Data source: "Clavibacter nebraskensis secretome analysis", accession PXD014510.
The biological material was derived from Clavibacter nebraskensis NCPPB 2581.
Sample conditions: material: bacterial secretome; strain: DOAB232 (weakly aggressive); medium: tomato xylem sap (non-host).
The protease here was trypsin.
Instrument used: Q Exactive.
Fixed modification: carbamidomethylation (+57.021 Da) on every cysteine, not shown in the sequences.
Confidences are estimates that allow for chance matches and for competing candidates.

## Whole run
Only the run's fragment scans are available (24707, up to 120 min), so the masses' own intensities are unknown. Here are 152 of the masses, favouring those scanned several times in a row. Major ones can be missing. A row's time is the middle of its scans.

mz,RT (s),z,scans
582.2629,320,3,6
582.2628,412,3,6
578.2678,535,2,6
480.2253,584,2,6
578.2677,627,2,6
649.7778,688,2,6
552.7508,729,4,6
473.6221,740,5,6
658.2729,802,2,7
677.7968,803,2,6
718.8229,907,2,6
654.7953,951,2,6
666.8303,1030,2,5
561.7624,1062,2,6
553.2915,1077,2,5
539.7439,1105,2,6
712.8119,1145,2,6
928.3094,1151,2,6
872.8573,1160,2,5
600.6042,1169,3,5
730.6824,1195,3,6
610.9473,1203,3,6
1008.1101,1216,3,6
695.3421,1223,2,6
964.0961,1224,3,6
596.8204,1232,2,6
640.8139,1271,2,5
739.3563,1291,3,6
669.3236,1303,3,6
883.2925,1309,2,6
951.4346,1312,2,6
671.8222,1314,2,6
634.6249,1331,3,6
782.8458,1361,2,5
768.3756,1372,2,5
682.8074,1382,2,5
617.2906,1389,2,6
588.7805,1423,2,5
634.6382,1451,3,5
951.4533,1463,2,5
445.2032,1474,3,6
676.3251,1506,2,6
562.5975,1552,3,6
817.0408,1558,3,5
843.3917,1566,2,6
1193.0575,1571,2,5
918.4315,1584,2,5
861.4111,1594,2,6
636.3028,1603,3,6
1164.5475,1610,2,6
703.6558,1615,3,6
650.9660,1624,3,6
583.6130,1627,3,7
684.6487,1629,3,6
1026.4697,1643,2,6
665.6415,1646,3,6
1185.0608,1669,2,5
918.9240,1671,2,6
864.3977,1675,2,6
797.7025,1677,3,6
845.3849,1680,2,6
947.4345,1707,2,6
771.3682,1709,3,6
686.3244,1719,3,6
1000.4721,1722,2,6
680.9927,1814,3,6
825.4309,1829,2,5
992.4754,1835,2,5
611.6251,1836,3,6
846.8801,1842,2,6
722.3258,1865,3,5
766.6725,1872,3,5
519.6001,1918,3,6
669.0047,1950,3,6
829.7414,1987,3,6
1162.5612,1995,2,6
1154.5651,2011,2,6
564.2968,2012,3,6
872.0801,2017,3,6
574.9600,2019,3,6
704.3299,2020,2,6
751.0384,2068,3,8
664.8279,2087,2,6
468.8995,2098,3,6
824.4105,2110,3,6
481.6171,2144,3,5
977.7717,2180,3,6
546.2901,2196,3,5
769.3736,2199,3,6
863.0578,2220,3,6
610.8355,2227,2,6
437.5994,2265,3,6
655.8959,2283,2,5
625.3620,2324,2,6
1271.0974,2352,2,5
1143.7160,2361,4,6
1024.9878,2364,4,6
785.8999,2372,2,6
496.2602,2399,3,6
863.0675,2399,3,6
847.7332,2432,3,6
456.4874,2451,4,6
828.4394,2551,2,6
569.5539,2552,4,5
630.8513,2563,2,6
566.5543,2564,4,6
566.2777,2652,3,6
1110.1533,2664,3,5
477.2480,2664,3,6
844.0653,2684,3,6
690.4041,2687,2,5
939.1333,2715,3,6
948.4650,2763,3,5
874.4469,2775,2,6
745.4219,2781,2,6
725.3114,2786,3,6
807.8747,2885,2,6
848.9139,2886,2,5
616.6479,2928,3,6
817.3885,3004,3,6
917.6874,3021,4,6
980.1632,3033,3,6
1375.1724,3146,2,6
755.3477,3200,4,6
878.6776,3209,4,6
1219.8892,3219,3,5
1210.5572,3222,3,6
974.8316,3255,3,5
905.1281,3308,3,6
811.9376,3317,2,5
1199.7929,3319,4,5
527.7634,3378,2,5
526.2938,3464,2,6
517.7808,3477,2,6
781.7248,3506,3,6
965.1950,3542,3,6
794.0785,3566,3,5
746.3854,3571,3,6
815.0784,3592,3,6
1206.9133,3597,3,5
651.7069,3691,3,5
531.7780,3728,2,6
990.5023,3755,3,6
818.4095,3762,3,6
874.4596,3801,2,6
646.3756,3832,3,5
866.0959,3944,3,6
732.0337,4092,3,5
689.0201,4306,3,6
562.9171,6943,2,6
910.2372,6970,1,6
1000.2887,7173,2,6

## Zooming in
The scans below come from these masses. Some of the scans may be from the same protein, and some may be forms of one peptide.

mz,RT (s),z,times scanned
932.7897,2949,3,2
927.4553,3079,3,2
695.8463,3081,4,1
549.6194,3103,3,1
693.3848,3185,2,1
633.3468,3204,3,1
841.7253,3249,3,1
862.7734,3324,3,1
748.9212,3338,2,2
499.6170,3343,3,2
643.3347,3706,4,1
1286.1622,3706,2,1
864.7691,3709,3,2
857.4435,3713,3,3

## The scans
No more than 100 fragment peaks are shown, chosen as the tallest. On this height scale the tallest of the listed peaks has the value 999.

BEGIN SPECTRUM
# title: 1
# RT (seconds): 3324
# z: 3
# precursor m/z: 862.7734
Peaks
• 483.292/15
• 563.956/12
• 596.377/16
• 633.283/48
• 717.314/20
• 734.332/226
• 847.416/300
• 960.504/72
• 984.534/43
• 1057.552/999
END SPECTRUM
Fragment annotation:
- 633.283: y6
- 734.332: y7
- 847.416: y8
- 960.504: y9
- 1057.552: y10
- 483.292: b5
- 596.377: b6
Best match: GIIQALTSAGVANDAM[Oxidation]PIITGQDGEK (0.90)

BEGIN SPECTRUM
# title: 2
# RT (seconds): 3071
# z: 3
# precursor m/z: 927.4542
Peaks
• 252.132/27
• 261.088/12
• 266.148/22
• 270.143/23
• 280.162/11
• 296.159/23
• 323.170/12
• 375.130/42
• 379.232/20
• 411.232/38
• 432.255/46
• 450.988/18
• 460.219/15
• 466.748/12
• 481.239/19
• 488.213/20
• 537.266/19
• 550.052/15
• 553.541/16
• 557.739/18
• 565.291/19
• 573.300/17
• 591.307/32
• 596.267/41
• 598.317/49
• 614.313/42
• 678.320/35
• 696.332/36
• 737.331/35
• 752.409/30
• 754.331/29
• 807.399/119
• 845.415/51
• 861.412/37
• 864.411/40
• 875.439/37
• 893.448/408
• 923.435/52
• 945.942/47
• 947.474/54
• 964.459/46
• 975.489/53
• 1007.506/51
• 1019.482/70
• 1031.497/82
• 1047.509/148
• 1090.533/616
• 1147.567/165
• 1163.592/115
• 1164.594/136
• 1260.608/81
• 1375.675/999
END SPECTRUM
Fragment annotation:
- 432.255: y4
- 807.399: y7
- 1007.506: y9
- 1163.592: y11
- 1375.675: y13
- 893.448: y18++
- 1090.533: y22++
- 261.088: b2
- 375.130: b3
- 488.213: b4
- 573.300: y11-H2O++
- 1260.608: y12-H2O
- 460.219: a4
- 411.232: int PGGAK
- 1164.594: y11 isotope
Best match: MENLLSGSYPGGAKPDGVLSPYDGLSR (0.90)

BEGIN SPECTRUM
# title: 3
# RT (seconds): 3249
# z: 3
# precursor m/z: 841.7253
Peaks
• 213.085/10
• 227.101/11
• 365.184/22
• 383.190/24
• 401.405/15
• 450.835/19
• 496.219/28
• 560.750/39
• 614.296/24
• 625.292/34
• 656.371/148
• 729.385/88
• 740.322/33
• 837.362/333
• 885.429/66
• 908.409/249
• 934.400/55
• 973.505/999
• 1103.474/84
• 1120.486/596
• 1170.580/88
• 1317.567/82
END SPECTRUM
Fragment annotation:
- 625.292: y5
- 740.322: y6
- 837.362: y7
- 908.409: y8
- 1120.486: y10
- 560.750: y10++
- 1103.474: y10-NH3
- 1317.567: y13-H2O
- 383.190: b4-H2O
- 1170.580: b11-H2O
- 213.085: int PD
Best match: EAVTMVDDLLTGGTPDAPDSYNNK (0.60)

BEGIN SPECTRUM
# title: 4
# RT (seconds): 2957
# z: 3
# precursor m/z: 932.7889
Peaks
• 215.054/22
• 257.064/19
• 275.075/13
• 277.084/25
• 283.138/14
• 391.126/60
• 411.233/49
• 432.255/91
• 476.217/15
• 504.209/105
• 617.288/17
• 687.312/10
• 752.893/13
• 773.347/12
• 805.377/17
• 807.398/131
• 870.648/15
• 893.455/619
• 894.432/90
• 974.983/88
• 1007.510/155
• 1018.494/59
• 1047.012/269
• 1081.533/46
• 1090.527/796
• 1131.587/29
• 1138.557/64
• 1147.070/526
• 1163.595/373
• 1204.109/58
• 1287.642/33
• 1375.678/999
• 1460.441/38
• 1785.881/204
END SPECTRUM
Relative to scan 2, this peptide measures about 16.00 Da heavier. The peaks in common include that scan's y4, y7, y9, y11, y13, y18++ and y22++. Shifted by that mass: that scan's b2 to 277.084, b3 to 391.126, b4 to 504.209.
Fragment annotation:
- 432.255: y4
- 807.398: y7
- 894.432: y8
- 1007.510: y9
- 1163.595: y11
- 1375.678: y13
- 893.455: y18++
- 974.983: y19++
- 1018.494: y20++
- 1047.012: y21++
- 1090.527: y22++
- 1147.070: y23++
- 277.084: b2
- 391.126: b3
- 504.209: b4
- 617.288: b5
- 1081.533: y22-H2O++
- 1138.557: y23-NH3++
- 476.217: a4
- 283.138: int PGGA
- 411.233: int PGGAK
Best match: M[Oxidation]ENLLSGSYPGGAKPDGVLSPYDGLSR (0.99)

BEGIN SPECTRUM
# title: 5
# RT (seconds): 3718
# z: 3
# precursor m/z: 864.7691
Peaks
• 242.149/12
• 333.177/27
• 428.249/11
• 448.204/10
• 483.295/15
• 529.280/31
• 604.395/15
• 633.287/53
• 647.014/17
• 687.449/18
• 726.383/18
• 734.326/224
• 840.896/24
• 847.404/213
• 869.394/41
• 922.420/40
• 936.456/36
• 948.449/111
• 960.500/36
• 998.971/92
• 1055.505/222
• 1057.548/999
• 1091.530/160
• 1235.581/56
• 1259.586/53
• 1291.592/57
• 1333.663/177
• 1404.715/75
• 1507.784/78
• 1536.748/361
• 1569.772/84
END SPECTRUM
Compared with scan 1, this peptide measures about 5.99 Da heavier. Recurring here: that scan's b5, y6, y7, y8, y9 and y10.
Fragment annotation:
- 333.177: y3
- 448.204: y4
- 633.287: y6
- 734.326: y7
- 847.404: y8
- 960.500: y9
- 1057.548: y10
- 529.280: y10++
- 840.896: y16++
- 869.394: y17++
- 948.449: y19++
- 998.971: y20++
- 1055.505: y21++
- 483.295: b5
- 1333.663: b14
- 1404.715: b15
- 242.149: int IQ
Best match: GIIQALTSAGVANDAMPIITGQDGEK and a sodium ion in place of a proton (+21.982 Da), position not fixed by the fragments (0.90)

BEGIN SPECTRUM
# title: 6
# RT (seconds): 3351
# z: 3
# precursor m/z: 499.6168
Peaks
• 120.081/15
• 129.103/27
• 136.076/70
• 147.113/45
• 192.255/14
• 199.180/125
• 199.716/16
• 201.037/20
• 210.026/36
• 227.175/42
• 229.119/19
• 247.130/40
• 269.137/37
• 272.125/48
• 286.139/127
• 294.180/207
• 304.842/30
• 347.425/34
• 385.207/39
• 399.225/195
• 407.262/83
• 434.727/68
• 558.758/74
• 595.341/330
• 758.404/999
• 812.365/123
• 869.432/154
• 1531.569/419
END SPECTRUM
Fragment annotation:
- 147.113: y1
- 294.180: y2
- 407.262: y3
- 595.341: y5
- 758.404: y6
- 227.175: b2
- 129.103: y1-H2O
- 869.432: y7-NH3
- 434.727: y7-H2O++
- 199.180: a2
- 229.119: int LD
- 272.125: int DGV
- 286.139: int LDG
- 385.207: int LDGV
- 399.225: int ILDG
- 120.081: Imm-F
- 136.076: Imm-Y
Best match: LILDGVQYSTIFK (0.99)

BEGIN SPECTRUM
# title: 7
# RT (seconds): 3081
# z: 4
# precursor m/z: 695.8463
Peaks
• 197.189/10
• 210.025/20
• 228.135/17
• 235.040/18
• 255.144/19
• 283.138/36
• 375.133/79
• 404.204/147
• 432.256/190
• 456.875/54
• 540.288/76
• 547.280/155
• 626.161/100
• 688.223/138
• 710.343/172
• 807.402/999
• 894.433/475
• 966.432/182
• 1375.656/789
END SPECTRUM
The same neutral mass as scan 2, in a different charge state and at about the same time. The peaks in common include scan 2's b3, y4 and y7.
Fragment annotation:
- 432.256: y4
- 547.280: y5
- 710.343: y6
- 807.402: y7
- 404.204: y7++
- 894.433: y8
- 375.133: b3
- 228.135: int NL
- 283.138: int PGGA
Best match: MENLLSGSYPGGAKPDGVLSPYDGLSR (0.60)

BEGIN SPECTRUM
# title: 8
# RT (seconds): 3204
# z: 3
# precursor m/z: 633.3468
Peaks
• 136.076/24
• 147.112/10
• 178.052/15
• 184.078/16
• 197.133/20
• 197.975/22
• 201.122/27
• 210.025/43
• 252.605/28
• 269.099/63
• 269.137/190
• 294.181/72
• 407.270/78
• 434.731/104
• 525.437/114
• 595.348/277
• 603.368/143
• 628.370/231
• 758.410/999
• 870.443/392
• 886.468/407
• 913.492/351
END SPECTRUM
Compared with scan 6, this peptide measures about 401.19 Da heavier. Recurring here: scan 6's y1, y2, y3, y5 and y6. Moved by the same mass: scan 6's b2 to 628.370 (b6 here).
Fragment annotation:
- 147.112: y1
- 294.181: y2
- 407.270: y3
- 595.348: y5
- 758.410: y6
- 886.468: y7
- 628.370: b6
- 913.492: b9
- 434.731: y7-H2O++
- 136.076: Imm-Y
Best match: ASDKLILDGVQYSTIFK (0.99)

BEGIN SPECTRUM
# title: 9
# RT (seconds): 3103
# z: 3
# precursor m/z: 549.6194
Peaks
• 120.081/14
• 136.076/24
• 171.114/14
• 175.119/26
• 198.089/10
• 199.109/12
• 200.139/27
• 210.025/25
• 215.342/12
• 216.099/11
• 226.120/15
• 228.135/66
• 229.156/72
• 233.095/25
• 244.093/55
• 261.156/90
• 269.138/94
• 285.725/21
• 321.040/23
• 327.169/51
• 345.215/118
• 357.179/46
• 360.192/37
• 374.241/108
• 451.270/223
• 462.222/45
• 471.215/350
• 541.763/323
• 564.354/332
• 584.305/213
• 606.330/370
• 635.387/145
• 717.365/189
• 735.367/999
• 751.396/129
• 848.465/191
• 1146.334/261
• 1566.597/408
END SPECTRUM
Fragment annotation:
- 261.156: y2
- 374.241: y3
- 606.330: y5
- 735.367: y6
- 848.465: y7
- 228.135: b2
- 584.305: b5
- 717.365: y6-H2O
- 200.139: a2
- 198.089: int SQ-H2O
- 216.099: int SQ
- 233.095: int TM
- 244.093: int QD
- 357.179: int DQI
Best match: VQDQISQIETMLNK (0.99)

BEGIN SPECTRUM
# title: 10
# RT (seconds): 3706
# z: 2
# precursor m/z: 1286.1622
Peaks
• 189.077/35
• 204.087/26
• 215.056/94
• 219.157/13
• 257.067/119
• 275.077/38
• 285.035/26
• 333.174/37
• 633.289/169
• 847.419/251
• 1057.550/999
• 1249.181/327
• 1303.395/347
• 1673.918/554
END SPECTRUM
Fragment annotation:
- 333.174: y3
- 633.289: y6
- 847.419: y8
- 1057.550: y10
Best match: GIIQALTSAGVANDAMPIITGQDGEK as its M+1 isotope (0.60)

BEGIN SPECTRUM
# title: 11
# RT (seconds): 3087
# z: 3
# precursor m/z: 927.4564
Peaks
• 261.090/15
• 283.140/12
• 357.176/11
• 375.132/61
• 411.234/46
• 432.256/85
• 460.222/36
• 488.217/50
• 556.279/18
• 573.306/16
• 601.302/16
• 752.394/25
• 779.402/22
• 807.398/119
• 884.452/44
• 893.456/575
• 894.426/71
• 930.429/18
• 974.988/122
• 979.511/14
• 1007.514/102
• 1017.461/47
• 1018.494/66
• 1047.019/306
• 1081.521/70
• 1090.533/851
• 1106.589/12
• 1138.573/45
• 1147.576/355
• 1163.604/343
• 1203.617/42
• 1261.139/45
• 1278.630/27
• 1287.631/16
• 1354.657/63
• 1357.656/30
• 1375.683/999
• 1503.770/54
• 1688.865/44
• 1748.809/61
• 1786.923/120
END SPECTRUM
The same precursor as scan 2 and at about the same time. The peaks in common include scan 2's b4, y4, y7, y9, y11, y13, y18++ and y22++.
Fragment annotation:
- 432.256: y4
- 807.398: y7
- 894.426: y8
- 1007.514: y9
- 1106.589: y10
- 1163.604: y11
- 1278.630: y12
- 1375.683: y13
- 1503.770: y14
- 752.394: y14++
- 1688.865: y17
- 893.456: y18++
- 974.988: y19++
- 1047.019: y21++
- 1090.533: y22++
- 1203.617: y24++
- 261.090: b2
- 375.132: b3
- 488.217: b4
- 601.302: b5
- 573.306: y11-H2O++
- 779.402: y15-NH3++
- 884.452: y18-H2O++
- 1081.521: y22-H2O++
- 460.222: a4
- 283.140: int PGGA
- 357.176: int ENL
- 411.234: int PGGAK
Best match: MENLLSGSYPGGAKPDGVLSPYDGLSR (0.99)

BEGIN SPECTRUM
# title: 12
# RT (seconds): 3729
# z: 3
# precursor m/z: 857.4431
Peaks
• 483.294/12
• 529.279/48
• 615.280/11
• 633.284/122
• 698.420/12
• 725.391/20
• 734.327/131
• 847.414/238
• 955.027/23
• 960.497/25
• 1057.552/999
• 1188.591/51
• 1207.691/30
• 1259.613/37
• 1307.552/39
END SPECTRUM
Compared with scan 1, the neutral mass is about 15.99 Da lighter. Recurring here: that scan's b5, y6, y7, y8, y9 and y10.
Fragment annotation:
- 633.284: y6
- 734.327: y7
- 847.414: y8
- 960.497: y9
- 1057.552: y10
- 529.279: y10++
- 1188.591: y11
- 483.294: b5
Best match: GIIQALTSAGVANDAMPIITGQDGEK (0.90)

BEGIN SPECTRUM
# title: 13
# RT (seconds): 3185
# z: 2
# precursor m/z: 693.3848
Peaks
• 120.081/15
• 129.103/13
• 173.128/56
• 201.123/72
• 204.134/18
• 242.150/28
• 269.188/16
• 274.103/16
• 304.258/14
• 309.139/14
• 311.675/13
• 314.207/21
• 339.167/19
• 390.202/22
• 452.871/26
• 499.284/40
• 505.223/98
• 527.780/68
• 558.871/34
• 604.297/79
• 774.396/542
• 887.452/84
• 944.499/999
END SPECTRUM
Fragment annotation:
- 204.134: y2
- 390.202: y4
- 505.223: y5
- 604.297: y6
- 774.396: y8
- 944.499: y10
- 201.123: b2
- 314.207: b3
- 499.284: b5
- 129.103: y1-H2O
- 527.780: y11-H2O++
- 173.128: a2
- 242.150: int LQ
Best match: SLLQGLGLVDADGK (0.99)

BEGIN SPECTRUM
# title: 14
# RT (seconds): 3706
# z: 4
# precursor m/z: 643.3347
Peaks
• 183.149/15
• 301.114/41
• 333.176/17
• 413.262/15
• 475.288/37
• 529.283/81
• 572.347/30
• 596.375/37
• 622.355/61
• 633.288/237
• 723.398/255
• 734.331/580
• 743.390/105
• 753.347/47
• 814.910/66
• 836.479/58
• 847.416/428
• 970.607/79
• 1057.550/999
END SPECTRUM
Same neutral mass as scan 12, in a different charge state and at about the same time. Shared peaks include that scan's y6, y7, y8, y10 and y10++.
Fragment annotation:
- 333.176: y3
- 633.288: y6
- 734.331: y7
- 847.416: y8
- 1057.550: y10
- 529.283: y10++
- 596.375: b6
- 301.114: int AND
Best match: GIIQALTSAGVANDAMPIITGQDGEK (0.60)

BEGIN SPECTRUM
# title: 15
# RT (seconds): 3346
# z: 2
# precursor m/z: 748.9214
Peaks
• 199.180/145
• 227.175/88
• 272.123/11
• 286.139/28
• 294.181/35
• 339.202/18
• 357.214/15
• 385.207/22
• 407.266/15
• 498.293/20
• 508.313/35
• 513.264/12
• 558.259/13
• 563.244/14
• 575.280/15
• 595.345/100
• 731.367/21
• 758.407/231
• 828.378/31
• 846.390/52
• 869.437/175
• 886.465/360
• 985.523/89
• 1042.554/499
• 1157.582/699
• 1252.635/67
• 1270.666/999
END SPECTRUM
Same neutral mass as scan 6, in a different charge state and at about the same time. The peaks in common include scan 6's b2, y2, y3, y5 and y6.
Fragment annotation:
- 294.181: y2
- 407.266: y3
- 508.313: y4
- 595.345: y5
- 758.407: y6
- 886.465: y7
- 1042.554: y9
- 1157.582: y10
- 1270.666: y11
- 227.175: b2
- 869.437: y7-NH3
- 513.264: y9-NH3++
- 199.180: a2
- 272.123: int DGV
- 286.139: int LDG
- 385.207: int LDGV
Best match: LILDGVQYSTIFK (0.99)

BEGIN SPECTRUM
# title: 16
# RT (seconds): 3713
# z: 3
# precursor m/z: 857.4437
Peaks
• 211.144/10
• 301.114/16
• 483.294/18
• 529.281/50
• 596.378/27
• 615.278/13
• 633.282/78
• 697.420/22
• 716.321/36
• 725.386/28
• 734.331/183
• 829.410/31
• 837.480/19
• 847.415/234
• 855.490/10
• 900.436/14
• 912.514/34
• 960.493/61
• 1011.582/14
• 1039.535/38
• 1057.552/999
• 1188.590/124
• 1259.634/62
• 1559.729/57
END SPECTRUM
Same precursor as scan 12 and at about the same time. The peaks in common include that scan's b5, y6, y7, y8, y9, y10, y10++ and y11.
Fragment annotation:
- 633.282: y6
- 734.331: y7
- 847.415: y8
- 960.493: y9
- 1057.552: y10
- 529.281: y10++
- 1188.590: y11
- 1259.634: y12
- 1559.729: y15
- 483.294: b5
- 596.378: b6
- 697.420: b7
- 855.490: b9
- 912.514: b10
- 1011.582: b11
- 615.278: y6-H2O
- 716.321: y7-H2O
- 829.410: y8-H2O
- 1039.535: y10-H2O
- 837.480: b9-H2O
- 211.144: int PI
- 301.114: int AND
Best match: GIIQALTSAGVANDAMPIITGQDGEK (0.99)

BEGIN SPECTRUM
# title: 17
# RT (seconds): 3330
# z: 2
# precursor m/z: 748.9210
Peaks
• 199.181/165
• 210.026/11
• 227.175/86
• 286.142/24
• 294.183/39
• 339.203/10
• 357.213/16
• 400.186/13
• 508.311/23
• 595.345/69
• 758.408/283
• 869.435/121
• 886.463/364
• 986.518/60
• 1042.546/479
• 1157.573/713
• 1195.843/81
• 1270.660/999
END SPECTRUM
Same precursor as scan 15 and at about the same time. Shared peaks include scan 15's y2, y4, y5, y6, y7, y9, y10 and y11.
Fragment annotation:
- 294.183: y2
- 508.311: y4
- 595.345: y5
- 758.408: y6
- 886.463: y7
- 1042.546: y9
- 1157.573: y10
- 1270.660: y11
- 227.175: b2
- 869.435: y7-NH3
- 199.181: a2
Best match: LILDGVQYSTIFK (0.99)

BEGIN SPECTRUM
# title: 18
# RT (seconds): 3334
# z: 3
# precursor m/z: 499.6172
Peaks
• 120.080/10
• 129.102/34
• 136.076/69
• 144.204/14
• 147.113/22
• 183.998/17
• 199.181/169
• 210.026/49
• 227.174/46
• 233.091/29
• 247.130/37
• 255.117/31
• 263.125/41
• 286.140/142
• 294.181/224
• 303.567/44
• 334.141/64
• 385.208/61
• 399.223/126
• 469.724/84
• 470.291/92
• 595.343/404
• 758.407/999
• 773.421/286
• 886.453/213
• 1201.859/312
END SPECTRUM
Same precursor as scan 6 and at about the same time. Recurring here: that scan's b2, y1, y2, y5 and y6.
Fragment annotation:
- 147.113: y1
- 294.181: y2
- 595.343: y5
- 758.407: y6
- 886.453: y7
- 227.174: b2
- 129.102: y1-H2O
- 199.181: a2
- 286.140: int LDG
- 385.208: int LDGV
- 399.223: int ILDG
- 120.080: Imm-F
- 136.076: Imm-Y
Best match: LILDGVQYSTIFK (0.99)

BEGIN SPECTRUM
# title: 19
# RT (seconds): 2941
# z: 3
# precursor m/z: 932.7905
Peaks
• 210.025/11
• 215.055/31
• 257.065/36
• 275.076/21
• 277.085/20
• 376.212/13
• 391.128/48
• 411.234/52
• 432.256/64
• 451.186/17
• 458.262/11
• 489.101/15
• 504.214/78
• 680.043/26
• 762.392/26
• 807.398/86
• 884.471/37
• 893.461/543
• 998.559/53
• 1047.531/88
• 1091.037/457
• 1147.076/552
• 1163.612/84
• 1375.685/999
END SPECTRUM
The same precursor as scan 4 and at about the same time. Shared peaks include that scan's b3, b4, y4, y7, y11, y13, y18++ and y23++.
Fragment annotation:
- 432.256: y4
- 807.398: y7
- 1163.612: y11
- 1375.685: y13
- 893.461: y18++
- 1147.076: y23++
- 277.085: b2
- 391.128: b3
- 504.214: b4
- 411.234: int PGGAK
Best match: M[Oxidation]ENLLSGSYPGGAKPDGVLSPYDGLSR (0.90)

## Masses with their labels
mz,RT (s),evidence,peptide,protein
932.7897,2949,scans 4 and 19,M[Oxidation]ENLLSGSYPGGAKPDGVLSPYDGLSR,"Sugar ABC transporter, substrate-binding protein (A0AAI8ZGW6)"
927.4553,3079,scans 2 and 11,MENLLSGSYPGGAKPDGVLSPYDGLSR,"Sugar ABC transporter, substrate-binding protein (A0AAI8ZGW6)"
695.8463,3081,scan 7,MENLLSGSYPGGAKPDGVLSPYDGLSR (uncertain),"Sugar ABC transporter, substrate-binding protein (A0AAI8ZGW6), if the peptide is right"
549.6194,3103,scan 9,VQDQISQIETMLNK,"Sugar ABC transporter, substrate-binding protein (A0AAI8ZGW6)"
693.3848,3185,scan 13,SLLQGLGLVDADGK,"Sugar ABC transporter, substrate-binding protein (A0AAI8ZGW6)"
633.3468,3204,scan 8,ASDKLILDGVQYSTIFK,"Sugar ABC transporter, substrate-binding protein (A0AAI8ZGW6)"
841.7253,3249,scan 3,EAVTMVDDLLTGGTPDAPDSYNNK (uncertain),"Sugar ABC transporter, substrate-binding protein (A0AAI8ZGW6), if the peptide is right"
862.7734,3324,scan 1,GIIQALTSAGVANDAM[Oxidation]PIITGQDGEK,"Sugar ABC transporter, substrate-binding protein (A0AAI8ZGW6)"
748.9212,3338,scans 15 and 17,LILDGVQYSTIFK,"Sugar ABC transporter, substrate-binding protein (A0AAI8ZGW6)"
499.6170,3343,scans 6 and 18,LILDGVQYSTIFK,"Sugar ABC transporter, substrate-binding protein (A0AAI8ZGW6)"
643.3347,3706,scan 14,GIIQALTSAGVANDAMPIITGQDGEK (uncertain),"Sugar ABC transporter, substrate-binding protein (A0AAI8ZGW6), if the peptide is right"
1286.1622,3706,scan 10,GIIQALTSAGVANDAMPIITGQDGEK as its M+1 isotope (uncertain),"Sugar ABC transporter, substrate-binding protein (A0AAI8ZGW6), if the peptide is right"
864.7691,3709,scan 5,"GIIQALTSAGVANDAMPIITGQDGEK, carrying a sodium ion in place of a proton (+21.982 Da) at an undetermined site","Sugar ABC transporter, substrate-binding protein (A0AAI8ZGW6)"
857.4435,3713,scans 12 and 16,GIIQALTSAGVANDAMPIITGQDGEK,"Sugar ABC transporter, substrate-binding protein (A0AAI8ZGW6)"

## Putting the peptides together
- Scans 1, 2, 4, 5, 6, 8, 9, 11, 12, 13, 15, 16, 17, 18 and 19: 6 peptides of Sugar ABC transporter, substrate-binding protein (CMN_00839, A0AAI8ZGW6). These scans cover residues 84-97, 157-170 and 238-307 of its 376 residues. Scans 3, 7, 10 and 14 may belong here too.